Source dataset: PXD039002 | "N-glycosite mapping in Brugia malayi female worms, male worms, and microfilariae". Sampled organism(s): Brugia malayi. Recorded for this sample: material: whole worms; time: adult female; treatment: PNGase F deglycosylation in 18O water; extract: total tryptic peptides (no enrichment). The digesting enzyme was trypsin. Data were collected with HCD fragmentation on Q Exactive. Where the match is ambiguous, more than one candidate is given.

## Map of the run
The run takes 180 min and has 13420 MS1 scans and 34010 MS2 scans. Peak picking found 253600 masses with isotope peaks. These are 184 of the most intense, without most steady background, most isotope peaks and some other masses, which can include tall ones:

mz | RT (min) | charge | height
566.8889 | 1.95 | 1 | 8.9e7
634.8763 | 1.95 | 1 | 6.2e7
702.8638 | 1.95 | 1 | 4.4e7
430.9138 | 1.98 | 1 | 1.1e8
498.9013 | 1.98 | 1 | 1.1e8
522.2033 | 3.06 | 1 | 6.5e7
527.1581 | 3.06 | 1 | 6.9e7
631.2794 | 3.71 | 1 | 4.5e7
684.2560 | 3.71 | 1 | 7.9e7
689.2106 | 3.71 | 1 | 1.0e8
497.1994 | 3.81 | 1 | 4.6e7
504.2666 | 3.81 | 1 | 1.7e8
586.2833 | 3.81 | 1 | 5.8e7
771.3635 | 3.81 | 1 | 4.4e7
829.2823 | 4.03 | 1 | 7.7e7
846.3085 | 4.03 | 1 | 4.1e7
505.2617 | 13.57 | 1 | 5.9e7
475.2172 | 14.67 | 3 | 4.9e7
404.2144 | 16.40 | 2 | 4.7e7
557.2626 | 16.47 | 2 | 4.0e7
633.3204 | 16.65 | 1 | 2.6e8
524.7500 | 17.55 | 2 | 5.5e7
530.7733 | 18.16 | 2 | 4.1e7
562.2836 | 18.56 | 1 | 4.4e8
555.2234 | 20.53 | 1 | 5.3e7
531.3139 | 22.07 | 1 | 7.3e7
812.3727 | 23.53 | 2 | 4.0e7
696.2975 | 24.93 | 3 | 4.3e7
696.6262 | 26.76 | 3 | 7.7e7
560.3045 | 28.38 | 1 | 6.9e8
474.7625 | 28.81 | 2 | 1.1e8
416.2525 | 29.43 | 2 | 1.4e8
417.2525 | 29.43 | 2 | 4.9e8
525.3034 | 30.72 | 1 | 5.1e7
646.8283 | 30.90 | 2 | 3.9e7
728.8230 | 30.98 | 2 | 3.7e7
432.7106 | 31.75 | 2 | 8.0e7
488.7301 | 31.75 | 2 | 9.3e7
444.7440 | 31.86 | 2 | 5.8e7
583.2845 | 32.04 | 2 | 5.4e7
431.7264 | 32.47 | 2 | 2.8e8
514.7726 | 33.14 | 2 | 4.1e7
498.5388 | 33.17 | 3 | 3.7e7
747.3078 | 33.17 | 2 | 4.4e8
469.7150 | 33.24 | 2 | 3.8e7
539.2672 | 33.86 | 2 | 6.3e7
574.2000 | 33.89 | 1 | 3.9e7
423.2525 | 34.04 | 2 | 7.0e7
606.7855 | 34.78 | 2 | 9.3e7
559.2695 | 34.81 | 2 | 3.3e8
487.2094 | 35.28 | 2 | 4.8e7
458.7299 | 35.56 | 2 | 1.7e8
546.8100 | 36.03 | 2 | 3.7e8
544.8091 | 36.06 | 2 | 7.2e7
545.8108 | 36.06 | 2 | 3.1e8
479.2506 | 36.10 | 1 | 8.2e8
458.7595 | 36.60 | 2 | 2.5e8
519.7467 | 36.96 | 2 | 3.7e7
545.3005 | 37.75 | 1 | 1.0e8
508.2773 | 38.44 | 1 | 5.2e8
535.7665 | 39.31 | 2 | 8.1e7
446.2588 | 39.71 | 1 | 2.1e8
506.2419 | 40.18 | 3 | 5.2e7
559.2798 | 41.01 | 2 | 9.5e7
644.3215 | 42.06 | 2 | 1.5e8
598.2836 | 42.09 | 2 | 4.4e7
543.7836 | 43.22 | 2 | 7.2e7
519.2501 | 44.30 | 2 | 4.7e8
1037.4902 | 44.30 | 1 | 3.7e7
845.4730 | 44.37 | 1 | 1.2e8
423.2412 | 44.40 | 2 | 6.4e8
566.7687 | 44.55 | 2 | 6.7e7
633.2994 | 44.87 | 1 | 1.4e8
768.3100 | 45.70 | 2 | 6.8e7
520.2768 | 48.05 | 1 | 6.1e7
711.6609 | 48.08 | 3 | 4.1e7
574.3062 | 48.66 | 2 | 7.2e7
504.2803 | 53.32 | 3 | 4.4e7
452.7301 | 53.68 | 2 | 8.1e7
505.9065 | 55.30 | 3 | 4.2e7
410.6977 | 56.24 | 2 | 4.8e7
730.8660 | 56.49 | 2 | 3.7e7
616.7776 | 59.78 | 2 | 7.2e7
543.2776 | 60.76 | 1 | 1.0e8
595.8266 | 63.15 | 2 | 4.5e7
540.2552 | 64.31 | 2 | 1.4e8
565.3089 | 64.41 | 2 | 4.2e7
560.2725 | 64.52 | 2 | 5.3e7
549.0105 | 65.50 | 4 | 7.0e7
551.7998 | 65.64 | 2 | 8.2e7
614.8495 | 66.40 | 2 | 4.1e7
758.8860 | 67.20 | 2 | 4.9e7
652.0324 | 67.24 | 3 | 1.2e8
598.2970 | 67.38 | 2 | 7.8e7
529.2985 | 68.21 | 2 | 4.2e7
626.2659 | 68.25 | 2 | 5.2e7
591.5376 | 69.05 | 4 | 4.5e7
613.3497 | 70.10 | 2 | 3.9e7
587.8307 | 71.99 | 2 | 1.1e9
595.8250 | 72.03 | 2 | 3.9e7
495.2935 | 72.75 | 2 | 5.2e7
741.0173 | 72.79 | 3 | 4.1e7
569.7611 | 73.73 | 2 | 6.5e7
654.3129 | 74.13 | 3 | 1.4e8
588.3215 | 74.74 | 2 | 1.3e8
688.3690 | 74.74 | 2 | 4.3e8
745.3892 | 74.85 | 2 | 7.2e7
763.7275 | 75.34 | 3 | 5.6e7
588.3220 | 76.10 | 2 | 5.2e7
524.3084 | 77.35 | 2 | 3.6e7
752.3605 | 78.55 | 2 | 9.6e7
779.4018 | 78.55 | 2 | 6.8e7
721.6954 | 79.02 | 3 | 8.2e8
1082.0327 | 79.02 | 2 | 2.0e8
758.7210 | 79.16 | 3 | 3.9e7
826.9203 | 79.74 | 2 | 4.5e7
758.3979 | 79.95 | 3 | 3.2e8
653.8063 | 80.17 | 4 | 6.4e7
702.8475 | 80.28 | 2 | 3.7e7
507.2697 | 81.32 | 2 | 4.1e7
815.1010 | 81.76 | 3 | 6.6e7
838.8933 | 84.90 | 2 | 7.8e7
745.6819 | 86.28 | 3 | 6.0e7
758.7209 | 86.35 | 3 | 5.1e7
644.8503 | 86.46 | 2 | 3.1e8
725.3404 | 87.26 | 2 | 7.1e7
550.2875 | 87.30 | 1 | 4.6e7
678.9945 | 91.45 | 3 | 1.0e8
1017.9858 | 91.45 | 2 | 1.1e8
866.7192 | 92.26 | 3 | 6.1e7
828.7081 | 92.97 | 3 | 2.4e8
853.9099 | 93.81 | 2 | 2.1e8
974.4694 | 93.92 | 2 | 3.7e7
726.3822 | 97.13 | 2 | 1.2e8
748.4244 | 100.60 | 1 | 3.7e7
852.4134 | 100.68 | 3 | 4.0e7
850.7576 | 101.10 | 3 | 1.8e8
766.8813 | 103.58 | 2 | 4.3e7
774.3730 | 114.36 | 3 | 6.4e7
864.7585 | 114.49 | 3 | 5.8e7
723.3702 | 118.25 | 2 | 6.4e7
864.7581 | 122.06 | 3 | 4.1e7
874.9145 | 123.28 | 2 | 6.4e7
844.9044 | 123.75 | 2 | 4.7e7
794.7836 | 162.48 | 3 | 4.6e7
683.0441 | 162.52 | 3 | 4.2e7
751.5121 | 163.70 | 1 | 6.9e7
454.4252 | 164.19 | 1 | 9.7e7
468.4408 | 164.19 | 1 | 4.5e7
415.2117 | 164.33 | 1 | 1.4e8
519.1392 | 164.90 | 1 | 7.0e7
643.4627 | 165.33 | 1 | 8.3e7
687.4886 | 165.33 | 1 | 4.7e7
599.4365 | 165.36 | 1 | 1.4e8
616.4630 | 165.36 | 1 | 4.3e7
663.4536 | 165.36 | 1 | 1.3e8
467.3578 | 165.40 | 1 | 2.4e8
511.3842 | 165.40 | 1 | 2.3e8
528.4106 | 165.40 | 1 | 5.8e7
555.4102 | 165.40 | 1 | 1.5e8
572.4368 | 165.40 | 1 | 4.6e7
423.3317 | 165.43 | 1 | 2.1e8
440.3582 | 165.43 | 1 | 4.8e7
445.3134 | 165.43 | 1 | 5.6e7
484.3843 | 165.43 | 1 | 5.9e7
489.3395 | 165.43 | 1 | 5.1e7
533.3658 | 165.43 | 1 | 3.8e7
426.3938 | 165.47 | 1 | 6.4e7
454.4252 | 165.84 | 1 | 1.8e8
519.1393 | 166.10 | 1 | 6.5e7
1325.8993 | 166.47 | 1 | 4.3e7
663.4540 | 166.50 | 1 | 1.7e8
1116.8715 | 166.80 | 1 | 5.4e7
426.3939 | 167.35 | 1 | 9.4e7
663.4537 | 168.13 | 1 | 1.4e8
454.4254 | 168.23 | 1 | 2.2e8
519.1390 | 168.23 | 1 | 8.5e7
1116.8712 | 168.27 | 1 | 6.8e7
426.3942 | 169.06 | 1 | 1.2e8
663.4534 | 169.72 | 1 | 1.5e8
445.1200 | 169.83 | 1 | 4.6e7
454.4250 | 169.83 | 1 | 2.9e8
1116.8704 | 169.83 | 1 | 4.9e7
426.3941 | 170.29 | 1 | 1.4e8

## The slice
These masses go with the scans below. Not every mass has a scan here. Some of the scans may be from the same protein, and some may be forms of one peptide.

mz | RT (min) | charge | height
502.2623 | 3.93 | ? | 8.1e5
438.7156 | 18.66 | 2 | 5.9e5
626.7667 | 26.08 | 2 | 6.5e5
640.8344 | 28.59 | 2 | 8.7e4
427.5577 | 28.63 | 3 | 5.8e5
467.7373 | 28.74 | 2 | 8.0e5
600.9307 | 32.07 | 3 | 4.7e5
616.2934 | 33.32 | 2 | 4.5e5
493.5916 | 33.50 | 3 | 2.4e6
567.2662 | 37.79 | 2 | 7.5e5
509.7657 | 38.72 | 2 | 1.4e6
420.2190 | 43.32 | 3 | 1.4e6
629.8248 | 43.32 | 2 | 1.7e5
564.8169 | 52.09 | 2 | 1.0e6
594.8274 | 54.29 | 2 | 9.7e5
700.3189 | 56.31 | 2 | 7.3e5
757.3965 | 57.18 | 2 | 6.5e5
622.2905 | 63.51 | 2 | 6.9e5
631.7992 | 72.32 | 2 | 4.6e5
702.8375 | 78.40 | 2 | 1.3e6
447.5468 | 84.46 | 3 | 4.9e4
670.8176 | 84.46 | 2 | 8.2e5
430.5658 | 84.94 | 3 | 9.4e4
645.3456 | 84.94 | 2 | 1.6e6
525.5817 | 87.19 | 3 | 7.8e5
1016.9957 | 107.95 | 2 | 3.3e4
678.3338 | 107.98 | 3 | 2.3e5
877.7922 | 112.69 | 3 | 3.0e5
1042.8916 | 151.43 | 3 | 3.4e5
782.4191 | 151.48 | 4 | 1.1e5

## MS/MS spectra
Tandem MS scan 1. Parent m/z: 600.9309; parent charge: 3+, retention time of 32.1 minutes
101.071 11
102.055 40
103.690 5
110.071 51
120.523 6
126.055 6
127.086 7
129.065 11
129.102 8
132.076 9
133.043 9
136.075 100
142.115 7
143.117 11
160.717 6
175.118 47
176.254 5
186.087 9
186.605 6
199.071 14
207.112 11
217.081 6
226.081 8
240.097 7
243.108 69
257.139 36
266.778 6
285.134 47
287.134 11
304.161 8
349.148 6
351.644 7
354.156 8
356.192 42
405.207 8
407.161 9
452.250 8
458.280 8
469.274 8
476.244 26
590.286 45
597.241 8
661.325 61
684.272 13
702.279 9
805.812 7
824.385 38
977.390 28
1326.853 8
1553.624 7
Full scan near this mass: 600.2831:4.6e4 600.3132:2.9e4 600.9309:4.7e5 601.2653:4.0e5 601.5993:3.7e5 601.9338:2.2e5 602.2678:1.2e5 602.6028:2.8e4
Peak identities:
- 175.118: y1
- 304.161: y2
- 405.207: y3
- 476.244: y4
- 590.286: y5
- 661.325: y6
- 824.385: y7
- 285.134: b2
- 977.390: b9
- 287.134: y2-NH3
- 354.156: b3-H2O
- 702.279: b7-H2O
- 351.644: b7-H2O++
- 597.241: b11-H2O++
- 257.139: a2
- 186.087: int AN
- 199.071: int SE-H2O
- 217.081: int SE
- 349.148: int YAN
- 101.071: immonium Q
- 102.055: immonium E
- 110.071: immonium H
- 136.075: immonium Y
Best hit: HFSSSSSEQYANATER - 99%

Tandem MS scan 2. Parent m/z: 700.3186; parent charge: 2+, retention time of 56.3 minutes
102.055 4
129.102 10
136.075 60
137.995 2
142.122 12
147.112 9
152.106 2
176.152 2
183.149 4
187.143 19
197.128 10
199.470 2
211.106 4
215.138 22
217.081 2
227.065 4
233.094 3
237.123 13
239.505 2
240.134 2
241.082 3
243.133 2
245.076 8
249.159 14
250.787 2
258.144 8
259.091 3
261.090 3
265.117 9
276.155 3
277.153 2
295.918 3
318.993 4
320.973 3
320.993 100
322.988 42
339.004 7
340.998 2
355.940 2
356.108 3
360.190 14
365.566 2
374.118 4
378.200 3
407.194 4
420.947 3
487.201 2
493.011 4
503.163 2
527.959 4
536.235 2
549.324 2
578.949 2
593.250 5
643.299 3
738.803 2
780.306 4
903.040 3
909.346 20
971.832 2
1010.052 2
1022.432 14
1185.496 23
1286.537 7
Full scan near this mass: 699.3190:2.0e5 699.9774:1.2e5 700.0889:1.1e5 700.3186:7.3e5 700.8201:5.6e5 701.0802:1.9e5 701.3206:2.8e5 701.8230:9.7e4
Peak identities:
- 147.112: y1
- 276.155: y2
- 407.194: y3
- 536.235: y4
- 780.306: y6
- 909.346: y7
- 1022.432: y8
- 1185.496: y9
- 593.250: y9++
- 1286.537: y10
- 215.138: b2
- 378.200: b3
- 129.102: y1-H2O
- 258.144: y2-H2O
- 197.128: b2-H2O
- 360.190: b3-H2O
- 187.143: a2
- 217.081: int ED-CO
- 227.065: int ED-H2O
- 233.094: int EM-CO
- 237.123: int TY-CO
- 241.082: int EE-H2O
- 243.133: int LE
- 245.076: int ED
- 249.159: int YL-CO
- 259.091: int EE
- 261.090: int EM
- 265.117: int TY
- 277.153: int YL
- 356.108: int EDE-H2O
- 374.118: int EDE
- 487.201: int LEDE
- 503.163: int EDEE
- 102.055: immonium E
- 136.075: immonium Y
Best hit: ITYLEDEEMEK - 99%

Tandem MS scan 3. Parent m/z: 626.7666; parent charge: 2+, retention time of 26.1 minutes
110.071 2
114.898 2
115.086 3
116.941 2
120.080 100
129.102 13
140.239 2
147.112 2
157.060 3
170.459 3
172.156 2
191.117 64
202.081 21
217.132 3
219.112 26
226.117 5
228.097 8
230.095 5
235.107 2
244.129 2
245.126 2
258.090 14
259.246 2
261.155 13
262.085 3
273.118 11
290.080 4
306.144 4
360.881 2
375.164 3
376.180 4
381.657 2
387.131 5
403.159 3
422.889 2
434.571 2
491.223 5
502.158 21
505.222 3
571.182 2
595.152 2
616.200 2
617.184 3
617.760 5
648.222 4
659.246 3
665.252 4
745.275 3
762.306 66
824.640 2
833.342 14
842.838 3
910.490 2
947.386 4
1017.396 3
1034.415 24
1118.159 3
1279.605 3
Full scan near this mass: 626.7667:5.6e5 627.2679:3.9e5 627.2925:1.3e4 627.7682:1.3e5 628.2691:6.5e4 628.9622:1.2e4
Peak identities:
- 147.112: y1
- 261.155: y2
- 376.180: y3
- 505.222: y4
- 665.252: y5
- 762.306: y6
- 381.657: y6++
- 833.342: y7
- 947.386: y8
- 1034.415: y9
- 219.112: b2
- 306.144: b3
- 491.223: b5
- 129.102: y1-H2O
- 244.129: y2-NH3
- 648.222: y5-NH3
- 745.275: y6-NH3
- 1017.396: y9-NH3
- 403.159: b4-NH3
- 191.117: a2
- 617.760: precursor-H2O++
- 202.081: int SN
- 230.095: int PC(+57.02)-CO
- 235.107: int FS
- 258.090: int PC(+57.02)
- 262.085: int C(+57.02)E-CO
- 273.118: int SNA
- 290.080: int C(+57.02)E
- 387.131: int PC(+57.02)E
- 502.158: int PC(+57.02)ED
- 616.200: int PC(+57.02)EDN
- 120.080: immonium F
Best hit: AFSNAPC(+57.02)EDNK - 99%

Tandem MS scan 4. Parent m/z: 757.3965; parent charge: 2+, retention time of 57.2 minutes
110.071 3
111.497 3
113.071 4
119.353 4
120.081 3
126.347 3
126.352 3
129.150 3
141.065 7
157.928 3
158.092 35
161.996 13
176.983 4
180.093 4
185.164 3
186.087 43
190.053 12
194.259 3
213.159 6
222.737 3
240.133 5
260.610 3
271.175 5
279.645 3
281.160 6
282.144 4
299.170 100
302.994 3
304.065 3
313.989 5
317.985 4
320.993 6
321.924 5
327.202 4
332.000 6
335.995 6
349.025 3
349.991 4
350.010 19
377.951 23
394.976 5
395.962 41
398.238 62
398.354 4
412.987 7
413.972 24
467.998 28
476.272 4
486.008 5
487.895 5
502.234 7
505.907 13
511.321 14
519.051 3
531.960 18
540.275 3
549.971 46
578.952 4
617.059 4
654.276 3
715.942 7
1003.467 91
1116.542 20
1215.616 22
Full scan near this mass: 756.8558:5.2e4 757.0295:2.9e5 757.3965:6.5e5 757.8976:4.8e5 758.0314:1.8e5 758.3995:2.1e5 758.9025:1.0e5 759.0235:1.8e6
Peak identities:
- 476.272: y4
- 1003.467: y9
- 502.234: y9++
- 1116.542: y10
- 1215.616: y11
- 186.087: b2
- 299.170: b3
- 398.238: b4
- 511.321: b5
- 281.160: b3-H2O
- 282.144: b3-NH3
- 158.092: a2
- 271.175: a3
- 185.164: int IV-CO
- 213.159: int IV
Best hit: NAIVIPSDNNSEIK - 90%

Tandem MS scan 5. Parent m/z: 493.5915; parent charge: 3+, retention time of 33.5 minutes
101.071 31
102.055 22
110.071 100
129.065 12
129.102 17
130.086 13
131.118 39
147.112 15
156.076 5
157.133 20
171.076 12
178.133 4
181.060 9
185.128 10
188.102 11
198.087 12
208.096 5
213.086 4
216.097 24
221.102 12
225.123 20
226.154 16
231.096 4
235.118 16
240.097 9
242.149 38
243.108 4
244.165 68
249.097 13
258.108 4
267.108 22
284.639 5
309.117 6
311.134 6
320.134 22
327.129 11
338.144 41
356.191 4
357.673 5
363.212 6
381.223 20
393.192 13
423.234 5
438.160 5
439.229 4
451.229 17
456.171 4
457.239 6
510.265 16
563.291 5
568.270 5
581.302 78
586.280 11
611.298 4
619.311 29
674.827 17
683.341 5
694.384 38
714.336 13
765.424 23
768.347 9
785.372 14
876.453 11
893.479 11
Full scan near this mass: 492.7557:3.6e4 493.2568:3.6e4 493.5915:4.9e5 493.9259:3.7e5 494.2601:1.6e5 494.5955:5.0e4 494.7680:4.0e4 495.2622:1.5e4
Peak identities:
- 147.112: y1
- 244.165: y2
- 381.223: y3
- 510.265: y4
- 581.302: y5
- 694.384: y6
- 765.424: y7
- 893.479: y8
- 619.311: y11++
- 683.341: y12++
- 242.149: b2
- 356.191: b3
- 457.239: b4
- 586.280: b5
- 714.336: b6
- 785.372: b7
- 129.102: y1-H2O
- 130.086: y1-NH3
- 226.154: y2-H2O
- 363.212: y3-H2O
- 563.291: y5-H2O
- 876.453: y8-NH3
- 674.827: y12-NH3++
- 225.123: b2-NH3
- 439.229: b4-H2O
- 568.270: b5-H2O
- 768.347: b7-NH3
- 157.133: int AL-CO
- 185.128: int AL
- 188.102: int NT-CO
- 198.087: int NT-H2O
- 213.086: int TE-H2O
- 216.097: int NT
- 231.096: int TE
- 235.118: int HP
- 240.097: int EQ-H2O
- 243.108: int QN
- 249.097: int EH-H2O
- 258.108: int EQ
- 267.108: int EH
- 320.134: int AEH-H2O
- 338.144: int AEH
- 451.229: int LAEH
- 101.071: immonium Q
- 102.055: immonium E
- 110.071: immonium H
Best hit: LQNTEQALAEHPK - 99%

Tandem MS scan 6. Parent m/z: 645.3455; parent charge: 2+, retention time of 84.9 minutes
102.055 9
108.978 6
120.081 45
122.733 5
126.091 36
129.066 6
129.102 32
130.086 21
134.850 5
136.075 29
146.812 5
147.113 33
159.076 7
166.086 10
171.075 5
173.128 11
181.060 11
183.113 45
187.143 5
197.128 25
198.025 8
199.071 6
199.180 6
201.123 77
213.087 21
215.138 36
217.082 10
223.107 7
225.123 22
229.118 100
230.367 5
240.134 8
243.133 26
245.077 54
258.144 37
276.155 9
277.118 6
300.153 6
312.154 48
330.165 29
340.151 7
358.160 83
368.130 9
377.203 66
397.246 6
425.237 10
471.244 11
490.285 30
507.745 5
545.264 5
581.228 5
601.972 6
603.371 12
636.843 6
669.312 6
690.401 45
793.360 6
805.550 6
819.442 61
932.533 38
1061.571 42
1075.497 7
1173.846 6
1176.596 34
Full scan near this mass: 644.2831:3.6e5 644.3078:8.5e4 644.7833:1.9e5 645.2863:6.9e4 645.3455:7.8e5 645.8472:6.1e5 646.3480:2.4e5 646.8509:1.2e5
Peak identities:
- 147.113: y1
- 276.155: y2
- 377.203: y3
- 490.285: y4
- 603.371: y5
- 690.401: y6
- 819.442: y7
- 932.533: y8
- 1061.571: y9
- 1176.596: y10
- 229.118: b2
- 358.160: b3
- 471.244: b4
- 129.102: y1-H2O
- 130.086: y1-NH3
- 258.144: y2-H2O
- 340.151: b3-H2O
- 669.312: b6-H2O
- 201.123: a2
- 330.165: a3
- 187.143: int LT-CO
- 197.128: int LT-H2O
- 199.071: int ES-H2O
- 215.138: int LT
- 217.082: int ES
- 225.123: int EL-H2O
- 243.133: int EL
- 245.077: int DE
- 102.055: immonium E
Best hit: IDELESILTEK - 99%

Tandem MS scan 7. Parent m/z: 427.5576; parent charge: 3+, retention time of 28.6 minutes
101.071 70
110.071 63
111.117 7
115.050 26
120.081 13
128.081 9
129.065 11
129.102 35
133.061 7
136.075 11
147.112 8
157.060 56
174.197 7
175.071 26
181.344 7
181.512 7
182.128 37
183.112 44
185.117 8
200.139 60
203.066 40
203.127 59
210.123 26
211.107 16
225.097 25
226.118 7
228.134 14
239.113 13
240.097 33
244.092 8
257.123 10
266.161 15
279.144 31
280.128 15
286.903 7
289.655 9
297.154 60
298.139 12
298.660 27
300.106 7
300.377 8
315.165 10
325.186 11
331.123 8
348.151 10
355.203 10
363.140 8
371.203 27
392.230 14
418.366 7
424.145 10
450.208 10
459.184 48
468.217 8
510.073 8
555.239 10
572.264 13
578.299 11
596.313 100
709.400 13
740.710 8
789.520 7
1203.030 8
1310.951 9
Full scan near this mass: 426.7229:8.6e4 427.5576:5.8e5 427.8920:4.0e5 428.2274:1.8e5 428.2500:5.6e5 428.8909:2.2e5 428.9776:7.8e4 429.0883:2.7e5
Peak identities:
- 147.112: y1
- 371.203: y3
- 596.313: y5
- 298.660: y5++
- 709.400: y6
- 355.203: y6++
- 203.066: b2
- 331.123: b3
- 459.184: b4
- 572.264: b5
- 129.102: y1-H2O
- 266.161: y2-H2O
- 578.299: y5-H2O
- 289.655: y5-H2O++
- 555.239: b5-NH3
- 175.071: a2
- 450.208: int PQSH
- 101.071: immonium Q
- 110.071: immonium H
Best hit: SDQQILPQSHK - 99%

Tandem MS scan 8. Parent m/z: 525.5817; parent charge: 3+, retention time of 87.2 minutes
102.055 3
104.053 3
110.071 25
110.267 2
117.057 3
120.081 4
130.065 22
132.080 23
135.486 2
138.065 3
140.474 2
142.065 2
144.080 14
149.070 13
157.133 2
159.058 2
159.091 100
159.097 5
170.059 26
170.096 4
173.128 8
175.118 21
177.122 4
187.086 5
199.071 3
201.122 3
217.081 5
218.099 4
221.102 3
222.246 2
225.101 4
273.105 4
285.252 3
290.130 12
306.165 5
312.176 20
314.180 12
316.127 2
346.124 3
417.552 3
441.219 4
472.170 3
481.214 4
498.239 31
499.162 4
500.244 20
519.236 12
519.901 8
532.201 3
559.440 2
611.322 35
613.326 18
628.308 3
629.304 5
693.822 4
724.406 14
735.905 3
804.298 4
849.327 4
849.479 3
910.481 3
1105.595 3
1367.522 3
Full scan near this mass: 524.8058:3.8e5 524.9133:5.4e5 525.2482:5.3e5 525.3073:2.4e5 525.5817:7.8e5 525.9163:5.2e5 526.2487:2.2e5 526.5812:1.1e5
Peak identities:
- 175.118: y1
- 312.176: y2
- 441.219: y3
- 498.239: y4
- 611.322: y5
- 306.165: y5++
- 724.406: y6
- 910.481: y7
- 628.308: y10++
- 693.822: y11++
- 849.327: b6
- 481.214: y4-NH3
- 290.130: a2
- 519.236: precursor-NH3+++
- 199.071: int DT-H2O
- 217.081: int DT
- 316.127: int EW
- 346.124: int DTE
- 532.201: int DTEW
- 102.055: immonium E
- 104.053: immonium M
- 110.071: immonium H
- 159.091: immonium W
Best hit: WMDTEWILGEHR isolated at M+2 - 99%

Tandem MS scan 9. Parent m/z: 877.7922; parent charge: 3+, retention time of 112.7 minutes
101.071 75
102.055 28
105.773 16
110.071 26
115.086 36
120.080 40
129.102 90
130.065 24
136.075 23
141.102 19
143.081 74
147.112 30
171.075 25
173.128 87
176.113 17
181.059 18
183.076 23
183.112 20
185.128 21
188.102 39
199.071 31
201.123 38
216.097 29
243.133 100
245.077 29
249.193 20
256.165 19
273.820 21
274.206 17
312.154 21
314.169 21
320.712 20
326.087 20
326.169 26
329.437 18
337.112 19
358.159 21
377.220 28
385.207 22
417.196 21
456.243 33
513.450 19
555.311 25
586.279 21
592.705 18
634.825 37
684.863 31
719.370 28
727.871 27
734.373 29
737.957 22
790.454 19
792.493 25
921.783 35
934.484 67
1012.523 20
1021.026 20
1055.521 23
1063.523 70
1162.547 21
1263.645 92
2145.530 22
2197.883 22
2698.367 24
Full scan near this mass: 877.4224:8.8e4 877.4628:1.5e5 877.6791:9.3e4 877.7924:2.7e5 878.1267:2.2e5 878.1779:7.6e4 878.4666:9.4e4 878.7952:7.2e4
Peak identities:
- 147.112: y1
- 377.220: y3
- 734.373: y6
- 934.484: y8
- 1063.523: y9
- 1263.645: y11
- 143.081: b2
- 256.165: b3
- 385.207: b4
- 456.243: b5
- 555.311: b6
- 1012.523: b10
- 634.825: b12++
- 727.871: b14++
- 129.102: y1-H2O
- 115.086: a2
- 314.169: int ALE
- 358.159: int IDE
- 417.196: int SIES
- 101.071: immonium Q
- 102.055: immonium E
Best hit: AALEAVKEEAQQVSIESIDELMVK isolated at M+1 - 99%

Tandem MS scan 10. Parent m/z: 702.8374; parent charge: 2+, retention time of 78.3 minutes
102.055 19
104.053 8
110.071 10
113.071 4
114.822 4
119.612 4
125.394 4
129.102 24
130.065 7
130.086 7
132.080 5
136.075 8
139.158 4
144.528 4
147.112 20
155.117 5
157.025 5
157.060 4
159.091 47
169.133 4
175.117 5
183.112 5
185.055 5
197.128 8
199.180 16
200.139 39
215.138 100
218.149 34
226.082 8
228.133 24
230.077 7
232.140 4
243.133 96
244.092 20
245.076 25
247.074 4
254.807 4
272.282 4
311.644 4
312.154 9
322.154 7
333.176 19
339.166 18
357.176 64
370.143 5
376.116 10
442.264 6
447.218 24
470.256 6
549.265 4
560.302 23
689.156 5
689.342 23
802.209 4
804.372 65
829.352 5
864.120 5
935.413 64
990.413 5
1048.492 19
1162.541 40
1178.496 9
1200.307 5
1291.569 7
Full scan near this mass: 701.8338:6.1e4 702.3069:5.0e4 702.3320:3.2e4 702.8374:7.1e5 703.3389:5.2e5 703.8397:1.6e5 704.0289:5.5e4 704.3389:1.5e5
Peak identities:
- 147.112: y1
- 218.149: y2
- 333.176: y3
- 447.218: y4
- 560.302: y5
- 689.342: y6
- 804.372: y7
- 935.413: y8
- 1048.492: y9
- 1162.541: y10
- 1291.569: y11
- 243.133: b2
- 357.176: b3
- 470.256: b4
- 129.102: y1-H2O
- 130.086: y1-NH3
- 200.139: y2-H2O
- 339.166: b3-H2O
- 215.138: a2
- 442.264: a4
- 226.082: int EN-H2O
- 228.133: int NL
- 230.077: int ND
- 244.092: int EN
- 245.076: int DE
- 247.074: int MD
- 376.116: int MDE
- 102.055: immonium E
- 104.053: immonium M
Best hit: IENLMDELNDAK - 99%

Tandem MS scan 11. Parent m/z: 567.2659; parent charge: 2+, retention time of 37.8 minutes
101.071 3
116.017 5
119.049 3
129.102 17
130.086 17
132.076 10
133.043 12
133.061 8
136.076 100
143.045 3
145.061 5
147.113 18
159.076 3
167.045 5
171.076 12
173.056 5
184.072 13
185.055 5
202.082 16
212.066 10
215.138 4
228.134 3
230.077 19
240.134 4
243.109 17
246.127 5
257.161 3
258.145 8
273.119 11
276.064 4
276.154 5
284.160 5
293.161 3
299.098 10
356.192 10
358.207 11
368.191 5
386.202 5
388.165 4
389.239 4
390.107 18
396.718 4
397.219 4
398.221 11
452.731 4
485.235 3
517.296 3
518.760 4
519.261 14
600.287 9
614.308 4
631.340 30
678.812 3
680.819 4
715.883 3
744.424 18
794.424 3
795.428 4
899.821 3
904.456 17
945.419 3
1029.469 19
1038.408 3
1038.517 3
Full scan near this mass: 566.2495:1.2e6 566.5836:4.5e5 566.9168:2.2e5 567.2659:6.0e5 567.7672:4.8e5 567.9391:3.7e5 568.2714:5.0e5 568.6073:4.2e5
Peak identities:
- 147.113: y1
- 276.154: y2
- 389.239: y3
- 517.296: y4
- 631.340: y5
- 744.424: y6
- 904.456: y7
- 452.731: y7++
- 230.077: b2
- 390.107: b3
- 129.102: y1-H2O
- 130.086: y1-NH3
- 258.145: y2-H2O
- 614.308: y5-NH3
- 212.066: b2-H2O
- 202.082: a2
- 356.192: int INQ
- 388.165: int C(+57.02)IN
- 485.235: int NQLE
- 101.071: immonium Q
- 133.043: immonium C(cam)
Best hit: NDC(+57.02)INQLEK - 99%

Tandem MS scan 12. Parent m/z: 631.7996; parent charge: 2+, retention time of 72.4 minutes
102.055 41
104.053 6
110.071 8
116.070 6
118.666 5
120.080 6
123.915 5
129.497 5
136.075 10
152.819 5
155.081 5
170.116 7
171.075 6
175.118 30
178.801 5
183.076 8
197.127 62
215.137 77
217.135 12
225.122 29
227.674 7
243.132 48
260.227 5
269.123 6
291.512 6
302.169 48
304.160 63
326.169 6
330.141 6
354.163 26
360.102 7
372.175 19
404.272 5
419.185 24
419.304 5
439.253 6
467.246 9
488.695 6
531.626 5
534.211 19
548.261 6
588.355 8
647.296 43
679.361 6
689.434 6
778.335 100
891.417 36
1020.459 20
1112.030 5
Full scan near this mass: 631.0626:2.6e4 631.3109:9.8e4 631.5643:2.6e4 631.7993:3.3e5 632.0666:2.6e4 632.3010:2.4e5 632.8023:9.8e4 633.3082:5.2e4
Peak identities:
- 175.118: y1
- 304.160: y2
- 419.185: y3
- 534.211: y4
- 647.296: y5
- 778.335: y6
- 891.417: y7
- 1020.459: y8
- 243.132: b2
- 372.175: b3
- 225.122: b2-H2O
- 354.163: b3-H2O
- 467.246: b4-H2O
- 102.055: a1
- 215.137: a2
- 360.102: int DDE
- 104.053: immonium M
Best hit: ELEIMLDDER - 99%

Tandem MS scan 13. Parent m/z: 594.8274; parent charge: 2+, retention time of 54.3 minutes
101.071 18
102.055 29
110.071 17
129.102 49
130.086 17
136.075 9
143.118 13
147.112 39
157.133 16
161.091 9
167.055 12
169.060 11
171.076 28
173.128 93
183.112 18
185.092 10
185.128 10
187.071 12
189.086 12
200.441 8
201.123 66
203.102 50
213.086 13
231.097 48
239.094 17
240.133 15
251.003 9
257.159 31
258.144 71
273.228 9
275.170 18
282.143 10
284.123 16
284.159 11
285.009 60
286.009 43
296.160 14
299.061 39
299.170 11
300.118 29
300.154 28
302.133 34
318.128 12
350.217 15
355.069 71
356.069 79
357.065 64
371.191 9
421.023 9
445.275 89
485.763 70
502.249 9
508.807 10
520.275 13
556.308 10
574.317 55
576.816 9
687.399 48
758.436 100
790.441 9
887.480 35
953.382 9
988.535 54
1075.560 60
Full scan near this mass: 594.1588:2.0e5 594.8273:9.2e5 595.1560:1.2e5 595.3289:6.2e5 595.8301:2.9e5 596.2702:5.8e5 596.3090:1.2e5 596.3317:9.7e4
Peak identities:
- 147.112: y1
- 275.170: y2
- 445.275: y4
- 574.317: y5
- 687.399: y6
- 758.436: y7
- 887.480: y8
- 988.535: y9
- 1075.560: y10
- 201.123: b2
- 502.249: b5
- 129.102: y1-H2O
- 130.086: y1-NH3
- 257.159: y2-H2O
- 258.144: y2-NH3
- 556.308: y5-H2O
- 485.763: y9-H2O++
- 183.112: b2-H2O
- 284.159: b3-H2O
- 173.128: a2
- 157.133: int AI-CO
- 161.091: int ST-CO
- 169.060: int EG-H2O
- 171.076: int ST-H2O
- 185.128: int AI
- 187.071: int EG
- 189.086: int ST
- 203.102: int TE-CO
- 213.086: int TE-H2O
- 231.097: int TE
- 282.143: int IEG-H2O
- 284.123: int TEA-H2O
- 299.170: int GLQ
- 300.118: int STE-H2O
- 300.154: int IEG
- 302.133: int TEA
- 318.128: int STE
- 371.191: int AIEG
- 101.071: immonium Q
- 102.055: immonium E
Best hit: ISTEAIEGLQK - 99%

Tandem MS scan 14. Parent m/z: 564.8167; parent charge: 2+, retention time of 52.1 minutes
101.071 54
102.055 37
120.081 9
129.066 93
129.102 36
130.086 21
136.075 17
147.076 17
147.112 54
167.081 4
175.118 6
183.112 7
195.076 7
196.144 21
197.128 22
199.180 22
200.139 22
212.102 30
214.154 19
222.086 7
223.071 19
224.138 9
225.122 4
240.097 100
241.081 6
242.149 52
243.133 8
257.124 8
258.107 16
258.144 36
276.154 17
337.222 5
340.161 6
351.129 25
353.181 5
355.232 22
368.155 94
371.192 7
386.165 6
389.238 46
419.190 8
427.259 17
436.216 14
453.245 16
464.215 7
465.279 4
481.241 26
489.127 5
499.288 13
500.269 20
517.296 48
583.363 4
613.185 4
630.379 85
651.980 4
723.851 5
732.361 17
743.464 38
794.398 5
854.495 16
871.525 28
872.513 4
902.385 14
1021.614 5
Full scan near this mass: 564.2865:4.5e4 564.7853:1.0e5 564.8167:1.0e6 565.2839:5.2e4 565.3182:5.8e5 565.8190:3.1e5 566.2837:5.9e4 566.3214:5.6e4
Peak identities:
- 147.112: y1
- 276.154: y2
- 389.238: y3
- 517.296: y4
- 630.379: y5
- 743.464: y6
- 871.525: y7
- 258.107: b2
- 386.165: b3
- 129.102: y1-H2O
- 130.086: y1-NH3
- 258.144: y2-H2O
- 499.288: y4-H2O
- 500.269: y4-NH3
- 854.495: y7-NH3
- 427.259: y7-H2O++
- 240.097: b2-H2O
- 241.081: b2-NH3
- 368.155: b3-H2O
- 481.241: b4-H2O
- 102.055: a1
- 214.154: int QI-CO
- 225.122: int LE-H2O
- 242.149: int QI
- 243.133: int LE
- 257.124: int QQ
- 353.181: int QLE-H2O
- 355.232: int QII
- 371.192: int QLE
- 101.071: immonium Q
Best hit: EQQIIQLEK - 99%

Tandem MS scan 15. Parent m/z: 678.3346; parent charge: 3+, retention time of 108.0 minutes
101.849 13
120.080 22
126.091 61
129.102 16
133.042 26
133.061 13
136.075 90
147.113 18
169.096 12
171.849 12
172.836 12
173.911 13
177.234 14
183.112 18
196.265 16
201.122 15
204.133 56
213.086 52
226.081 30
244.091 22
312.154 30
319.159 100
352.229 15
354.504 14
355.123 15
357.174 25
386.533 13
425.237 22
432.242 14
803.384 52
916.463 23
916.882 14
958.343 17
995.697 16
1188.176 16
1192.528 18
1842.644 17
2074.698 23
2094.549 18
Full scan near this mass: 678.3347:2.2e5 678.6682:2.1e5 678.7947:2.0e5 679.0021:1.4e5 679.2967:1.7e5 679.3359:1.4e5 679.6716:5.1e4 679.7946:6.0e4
Peak identities:
- 147.113: y1
- 204.133: y2
- 319.159: y3
- 432.242: y4
- 803.384: y7
- 916.463: y8
- 357.174: b3
- 129.102: y1-H2O
- 133.042: immonium C(cam)
Best hit: LNELSSVVDC(+57.02)LQNELN(+0.98)GK - 90%

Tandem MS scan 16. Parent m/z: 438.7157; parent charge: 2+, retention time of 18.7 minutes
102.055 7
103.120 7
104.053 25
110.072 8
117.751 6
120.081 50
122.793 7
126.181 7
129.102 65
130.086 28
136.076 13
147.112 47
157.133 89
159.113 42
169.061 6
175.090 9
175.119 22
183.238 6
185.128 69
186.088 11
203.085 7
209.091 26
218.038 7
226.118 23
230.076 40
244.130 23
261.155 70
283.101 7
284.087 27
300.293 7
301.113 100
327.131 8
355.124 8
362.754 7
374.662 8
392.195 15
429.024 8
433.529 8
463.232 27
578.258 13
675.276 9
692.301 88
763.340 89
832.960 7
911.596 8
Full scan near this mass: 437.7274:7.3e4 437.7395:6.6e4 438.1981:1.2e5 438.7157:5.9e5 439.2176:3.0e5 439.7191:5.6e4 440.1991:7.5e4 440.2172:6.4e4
Peak identities:
- 147.112: y1
- 261.155: y2
- 392.195: y3
- 463.232: y4
- 578.258: y5
- 692.301: y6
- 763.340: y7
- 185.128: b2
- 129.102: y1-H2O
- 130.086: y1-NH3
- 244.130: y2-NH3
- 675.276: y6-NH3
- 157.133: a2
- 175.090: int AM-CO
- 186.088: int AN
- 203.085: int AM
- 230.076: int ND
- 301.113: int AND
- 104.053: immonium M
Best hit: IANDAMNK - 99%

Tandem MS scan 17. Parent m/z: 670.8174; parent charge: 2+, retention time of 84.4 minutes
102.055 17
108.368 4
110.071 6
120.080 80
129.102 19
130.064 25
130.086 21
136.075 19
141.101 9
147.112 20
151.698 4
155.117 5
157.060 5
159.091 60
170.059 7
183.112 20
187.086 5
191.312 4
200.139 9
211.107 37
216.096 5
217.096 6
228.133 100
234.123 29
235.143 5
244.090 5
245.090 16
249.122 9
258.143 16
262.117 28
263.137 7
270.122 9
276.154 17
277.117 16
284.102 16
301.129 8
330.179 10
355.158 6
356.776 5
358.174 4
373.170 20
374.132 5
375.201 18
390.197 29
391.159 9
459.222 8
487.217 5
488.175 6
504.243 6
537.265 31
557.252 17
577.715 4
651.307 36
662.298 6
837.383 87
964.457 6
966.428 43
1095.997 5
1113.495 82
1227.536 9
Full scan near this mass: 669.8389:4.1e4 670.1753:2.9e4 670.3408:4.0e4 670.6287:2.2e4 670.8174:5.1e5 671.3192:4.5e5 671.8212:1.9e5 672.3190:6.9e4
Peak identities:
- 147.112: y1
- 276.154: y2
- 390.197: y3
- 537.265: y4
- 651.307: y5
- 837.383: y6
- 966.428: y7
- 1113.495: y8
- 557.252: y8++
- 1227.536: y9
- 228.133: b2
- 375.201: b3
- 504.243: b4
- 129.102: y1-H2O
- 130.086: y1-NH3
- 258.143: y2-H2O
- 373.170: y3-NH3
- 211.107: b2-NH3
- 358.174: b3-NH3
- 487.217: b4-NH3
- 200.139: a2
- 662.298: precursor-NH3++
- 216.096: int NE-CO
- 234.123: int NF-CO
- 244.090: int NE
- 249.122: int FE-CO
- 262.117: int NF
- 277.117: int FE
- 301.129: int WN
- 391.159: int NFE
- 102.055: immonium E
- 120.080: immonium F
- 159.091: immonium W
Best hit: INFEWNFNEK - 99%

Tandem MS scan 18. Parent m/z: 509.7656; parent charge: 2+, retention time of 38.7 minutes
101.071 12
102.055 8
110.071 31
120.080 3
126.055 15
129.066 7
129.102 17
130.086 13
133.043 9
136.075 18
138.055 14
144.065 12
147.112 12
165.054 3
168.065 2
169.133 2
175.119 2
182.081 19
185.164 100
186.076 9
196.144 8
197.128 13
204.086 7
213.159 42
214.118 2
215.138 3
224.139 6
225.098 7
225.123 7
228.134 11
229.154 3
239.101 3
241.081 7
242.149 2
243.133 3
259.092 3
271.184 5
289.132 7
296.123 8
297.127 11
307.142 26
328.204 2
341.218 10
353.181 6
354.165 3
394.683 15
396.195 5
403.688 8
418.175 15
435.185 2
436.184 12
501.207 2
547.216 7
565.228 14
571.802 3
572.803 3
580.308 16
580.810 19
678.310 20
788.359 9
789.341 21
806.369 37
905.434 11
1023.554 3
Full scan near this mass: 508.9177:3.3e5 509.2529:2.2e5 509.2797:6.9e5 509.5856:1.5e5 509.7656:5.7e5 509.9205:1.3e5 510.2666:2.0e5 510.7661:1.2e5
Peak identities:
- 147.112: y1
- 307.142: y2
- 436.184: y3
- 565.228: y4
- 678.310: y5
- 806.369: y6
- 403.688: y6++
- 905.434: y7
- 213.159: b2
- 341.218: b3
- 129.102: y1-H2O
- 130.086: y1-NH3
- 289.132: y2-H2O
- 418.175: y3-H2O
- 547.216: y4-H2O
- 788.359: y6-H2O
- 789.341: y6-NH3
- 394.683: y6-H2O++
- 185.164: a2
- 215.138: int LE-CO
- 225.123: int LE-H2O
- 228.134: int VQ
- 241.081: int EE-H2O
- 242.149: int QL
- 243.133: int LE
- 259.092: int EE
- 101.071: immonium Q
- 102.055: immonium E
- 133.043: immonium C(cam)
Best hit: IVQLEEC(+57.02)K - 99%

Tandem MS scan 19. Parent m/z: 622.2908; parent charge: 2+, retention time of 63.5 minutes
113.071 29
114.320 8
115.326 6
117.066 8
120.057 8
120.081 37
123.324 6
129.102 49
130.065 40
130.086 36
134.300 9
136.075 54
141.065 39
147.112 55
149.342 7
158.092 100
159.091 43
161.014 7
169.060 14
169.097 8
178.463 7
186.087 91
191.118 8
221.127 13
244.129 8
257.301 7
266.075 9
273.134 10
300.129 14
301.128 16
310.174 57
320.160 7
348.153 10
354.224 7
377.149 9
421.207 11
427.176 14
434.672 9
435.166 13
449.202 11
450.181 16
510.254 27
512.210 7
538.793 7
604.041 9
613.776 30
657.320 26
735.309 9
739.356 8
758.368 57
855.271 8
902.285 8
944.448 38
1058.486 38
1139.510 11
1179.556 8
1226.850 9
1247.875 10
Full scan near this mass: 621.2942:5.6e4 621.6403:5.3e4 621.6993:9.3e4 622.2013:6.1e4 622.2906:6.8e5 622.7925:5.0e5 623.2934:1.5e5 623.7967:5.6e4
Peak identities:
- 147.112: y1
- 310.174: y2
- 510.254: y4
- 657.320: y5
- 758.368: y6
- 944.448: y7
- 1058.486: y8
- 186.087: b2
- 300.129: b3
- 129.102: y1-H2O
- 130.086: y1-NH3
- 421.207: y3-H2O
- 320.160: y5-H2O++
- 169.060: b2-NH3
- 158.092: a2
- 613.776: precursor-NH3++
- 273.134: int NW-CO
- 301.128: int NW
- 348.153: int FAE
- 449.202: int TFAE
- 120.081: immonium F
- 136.075: immonium Y
- 159.091: immonium W
Best hit: NANWTFAEYK - 99%

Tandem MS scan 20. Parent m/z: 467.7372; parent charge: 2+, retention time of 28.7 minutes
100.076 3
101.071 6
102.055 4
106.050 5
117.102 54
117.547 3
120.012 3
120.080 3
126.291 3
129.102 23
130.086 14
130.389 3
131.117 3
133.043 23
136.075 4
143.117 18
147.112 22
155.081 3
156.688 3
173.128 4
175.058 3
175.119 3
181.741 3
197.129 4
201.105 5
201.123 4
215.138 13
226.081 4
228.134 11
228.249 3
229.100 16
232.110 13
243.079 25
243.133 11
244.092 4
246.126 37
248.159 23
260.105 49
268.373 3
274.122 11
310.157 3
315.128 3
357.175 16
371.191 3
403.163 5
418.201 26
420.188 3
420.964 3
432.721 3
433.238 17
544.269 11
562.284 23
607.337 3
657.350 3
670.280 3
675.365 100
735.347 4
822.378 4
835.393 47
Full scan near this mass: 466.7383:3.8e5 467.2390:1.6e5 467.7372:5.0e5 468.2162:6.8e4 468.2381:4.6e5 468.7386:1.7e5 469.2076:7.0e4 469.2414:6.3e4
Peak identities:
- 147.112: y1
- 248.159: y2
- 433.238: y4
- 562.284: y5
- 675.365: y6
- 835.393: y7
- 418.201: y7++
- 260.105: b2
- 129.102: y1-H2O
- 130.086: y1-NH3
- 544.269: y5-H2O
- 657.350: y6-H2O
- 670.280: b6-NH3
- 232.110: a2
- 215.138: int LE-CO
- 226.081: int EN-H2O
- 243.133: int LE
- 244.092: int EN
- 246.126: int C(+57.02)L-CO
- 274.122: int C(+57.02)L
- 315.128: int ENA
- 357.175: int LEN
- 403.163: int C(+57.02)LE
- 102.055: immonium E
- 133.043: immonium C(cam)
Best hit: VC(+57.02)LENATK - 99%

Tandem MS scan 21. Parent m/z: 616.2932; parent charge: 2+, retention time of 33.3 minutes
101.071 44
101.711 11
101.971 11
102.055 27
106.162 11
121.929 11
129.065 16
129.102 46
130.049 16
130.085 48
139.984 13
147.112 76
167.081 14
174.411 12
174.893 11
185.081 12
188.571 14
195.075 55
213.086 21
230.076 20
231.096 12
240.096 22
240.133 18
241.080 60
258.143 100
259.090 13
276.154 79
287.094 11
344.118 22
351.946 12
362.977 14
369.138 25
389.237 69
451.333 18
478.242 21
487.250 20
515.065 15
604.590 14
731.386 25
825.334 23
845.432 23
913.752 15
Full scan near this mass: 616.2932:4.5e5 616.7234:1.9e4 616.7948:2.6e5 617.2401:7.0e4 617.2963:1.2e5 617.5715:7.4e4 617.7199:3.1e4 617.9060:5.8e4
Peak identities:
- 147.112: y1
- 276.154: y2
- 389.237: y3
- 731.386: y6
- 845.432: y7
- 487.250: y8++
- 259.090: b2
- 129.102: y1-H2O
- 130.085: y1-NH3
- 258.143: y2-H2O
- 478.242: y8-H2O++
- 241.080: b2-H2O
- 369.138: b3-H2O
- 825.334: b7-H2O
- 102.055: a1
- 231.096: a2
- 230.076: int ND
- 344.118: int NDN
- 101.071: immonium Q
Best hit: EEQNDNLIEK - 95%

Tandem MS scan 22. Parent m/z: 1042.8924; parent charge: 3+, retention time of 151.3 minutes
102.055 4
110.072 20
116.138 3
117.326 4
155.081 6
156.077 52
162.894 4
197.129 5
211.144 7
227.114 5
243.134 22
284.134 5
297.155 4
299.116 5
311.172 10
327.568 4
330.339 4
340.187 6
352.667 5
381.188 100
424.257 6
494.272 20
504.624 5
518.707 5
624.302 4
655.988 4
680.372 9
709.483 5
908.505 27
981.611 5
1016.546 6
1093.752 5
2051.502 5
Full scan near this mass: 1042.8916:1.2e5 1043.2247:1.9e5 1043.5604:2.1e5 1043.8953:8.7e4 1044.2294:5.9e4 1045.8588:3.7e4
Peak identities:
- 156.077: y1
- 227.114: y2
- 284.134: y3
- 381.188: y4
- 494.272: y5
- 680.372: y7
- 243.134: b2
- 908.505: b8
- 155.081: int PG
- 197.129: int PV
- 211.144: int IP
- 311.172: int PVN
- 340.187: int LEP
- 424.257: int PVNI
- 102.055: immonium E
- 110.072: immonium H
Best hit: IELEPVNIPLEQDDSILLSTVQSVIPGAH - 90%

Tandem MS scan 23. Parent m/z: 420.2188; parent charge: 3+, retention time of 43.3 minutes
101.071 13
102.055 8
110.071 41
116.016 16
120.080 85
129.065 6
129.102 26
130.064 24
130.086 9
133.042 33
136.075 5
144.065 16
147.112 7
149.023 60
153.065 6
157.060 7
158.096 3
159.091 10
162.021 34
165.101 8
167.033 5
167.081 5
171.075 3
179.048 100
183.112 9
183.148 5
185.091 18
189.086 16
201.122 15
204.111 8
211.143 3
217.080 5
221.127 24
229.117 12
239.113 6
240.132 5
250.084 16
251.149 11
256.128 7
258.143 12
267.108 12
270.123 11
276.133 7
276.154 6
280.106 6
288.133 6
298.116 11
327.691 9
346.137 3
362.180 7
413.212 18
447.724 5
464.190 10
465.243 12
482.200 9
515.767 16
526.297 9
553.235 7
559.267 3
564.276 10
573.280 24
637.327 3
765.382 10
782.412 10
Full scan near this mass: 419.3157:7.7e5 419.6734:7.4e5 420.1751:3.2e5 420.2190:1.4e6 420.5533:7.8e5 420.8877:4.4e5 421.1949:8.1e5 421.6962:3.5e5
Peak identities:
- 147.112: y1
- 276.154: y2
- 413.212: y3
- 526.297: y4
- 782.412: y6
- 465.243: y7++
- 515.767: y8++
- 573.280: y9++
- 229.117: b2
- 129.102: y1-H2O
- 130.086: y1-NH3
- 258.143: y2-H2O
- 637.327: y5-NH3
- 765.382: y6-NH3
- 564.276: y9-H2O++
- 201.122: a2
- 101.071: immonium Q
- 102.055: immonium E
- 110.071: immonium H
- 120.080: immonium F
Best hit: IDTFQQLHEK - 99%

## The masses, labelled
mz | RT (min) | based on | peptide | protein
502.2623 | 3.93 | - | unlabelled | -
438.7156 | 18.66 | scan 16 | IANDAMNK | TAR DNA-binding protein 43 N-terminal domain-containing protein (A0A4E9F1C6)
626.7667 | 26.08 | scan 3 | AFSNAPC(+57.02)EDNK | TAR DNA-binding protein 43 N-terminal domain-containing protein (A0A4E9F1C6)
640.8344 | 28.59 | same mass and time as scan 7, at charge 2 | SDQQILPQSHK | TAR DNA-binding protein 43 N-terminal domain-containing protein (A0A4E9F1C6)
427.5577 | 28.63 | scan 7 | SDQQILPQSHK | TAR DNA-binding protein 43 N-terminal domain-containing protein (A0A4E9F1C6)
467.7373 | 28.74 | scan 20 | VC(+57.02)LENATK | TAR DNA-binding protein 43 N-terminal domain-containing protein (A0A4E9F1C6)
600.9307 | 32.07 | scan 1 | HFSSSSSEQYANATER | TAR DNA-binding protein 43 N-terminal domain-containing protein (A0A4E9F1C6)
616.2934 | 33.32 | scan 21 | EEQNDNLIEK | TAR DNA-binding protein 43 N-terminal domain-containing protein (A0A4E9F1C6)
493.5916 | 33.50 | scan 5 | LQNTEQALAEHPK | TAR DNA-binding protein 43 N-terminal domain-containing protein (A0A4E9F1C6)
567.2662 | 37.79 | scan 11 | NDC(+57.02)INQLEK | TAR DNA-binding protein 43 N-terminal domain-containing protein (A0A4E9F1C6)
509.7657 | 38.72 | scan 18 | IVQLEEC(+57.02)K | TAR DNA-binding protein 43 N-terminal domain-containing protein (A0A4E9F1C6)
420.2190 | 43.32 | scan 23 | IDTFQQLHEK | TAR DNA-binding protein 43 N-terminal domain-containing protein (A0A4E9F1C6)
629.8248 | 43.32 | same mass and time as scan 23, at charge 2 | IDTFQQLHEK | TAR DNA-binding protein 43 N-terminal domain-containing protein (A0A4E9F1C6)
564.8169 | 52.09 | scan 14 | EQQIIQLEK | TAR DNA-binding protein 43 N-terminal domain-containing protein (A0A4E9F1C6)
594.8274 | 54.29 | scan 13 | ISTEAIEGLQK | TAR DNA-binding protein 43 N-terminal domain-containing protein (A0A4E9F1C6)
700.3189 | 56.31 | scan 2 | ITYLEDEEMEK | TAR DNA-binding protein 43 N-terminal domain-containing protein (A0A4E9F1C6)
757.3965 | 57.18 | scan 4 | NAIVIPSDNNSEIK | TAR DNA-binding protein 43 N-terminal domain-containing protein (A0A4E9F1C6)
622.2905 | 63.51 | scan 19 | NANWTFAEYK | TAR DNA-binding protein 43 N-terminal domain-containing protein (A0A4E9F1C6)
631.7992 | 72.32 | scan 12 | ELEIMLDDER | TAR DNA-binding protein 43 N-terminal domain-containing protein (A0A4E9F1C6)
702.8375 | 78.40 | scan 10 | IENLMDELNDAK | TAR DNA-binding protein 43 N-terminal domain-containing protein (A0A4E9F1C6)
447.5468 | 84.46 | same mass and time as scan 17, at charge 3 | INFEWNFNEK | TAR DNA-binding protein 43 N-terminal domain-containing protein (A0A4E9F1C6)
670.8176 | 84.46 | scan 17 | INFEWNFNEK | TAR DNA-binding protein 43 N-terminal domain-containing protein (A0A4E9F1C6)
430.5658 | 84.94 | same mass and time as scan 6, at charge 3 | IDELESILTEK | TAR DNA-binding protein 43 N-terminal domain-containing protein (A0A4E9F1C6)
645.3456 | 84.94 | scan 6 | IDELESILTEK | TAR DNA-binding protein 43 N-terminal domain-containing protein (A0A4E9F1C6)
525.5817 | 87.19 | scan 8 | WMDTEWILGEHR isolated at M+2 | TAR DNA-binding protein 43 N-terminal domain-containing protein (A0A4E9F1C6)
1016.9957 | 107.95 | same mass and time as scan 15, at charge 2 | LNELSSVVDC(+57.02)LQNELN(+0.98)GK | TAR DNA-binding protein 43 N-terminal domain-containing protein (A0A4E9F1C6)
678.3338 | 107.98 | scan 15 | LNELSSVVDC(+57.02)LQNELN(+0.98)GK | TAR DNA-binding protein 43 N-terminal domain-containing protein (A0A4E9F1C6)
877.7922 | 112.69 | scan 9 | AALEAVKEEAQQVSIESIDELMVK isolated at M+1 | TAR DNA-binding protein 43 N-terminal domain-containing protein (A0A4E9F1C6)
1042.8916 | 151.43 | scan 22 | IELEPVNIPLEQDDSILLSTVQSVIPGAH | TAR DNA-binding protein 43 N-terminal domain-containing protein (A0A4E9F1C6)
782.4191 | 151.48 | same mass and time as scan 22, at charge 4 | IELEPVNIPLEQDDSILLSTVQSVIPGAH | TAR DNA-binding protein 43 N-terminal domain-containing protein (A0A4E9F1C6)

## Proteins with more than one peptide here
- Scans 1, 2, 3, 4, 5, 6, 7, 8, 9, 10, 11, 12, 13, 14, 15, 16, 17, 18, 19, 20, 21, 22 and 23: 23 peptides of TAR DNA-binding protein 43 N-terminal domain-containing protein (Bm9363, A0A4E9F1C6). These scans cover residues 21-49, 93-108, 123-133, 223-232, 242-251, 384-392, 441-454, 490-497, 499-509, 528-537, 595-604, 656-664, 680-691, 701-712, 752-762, 779-788, 799-809, 837-865, 974-989 and 1008-1044 of its 2219 residues.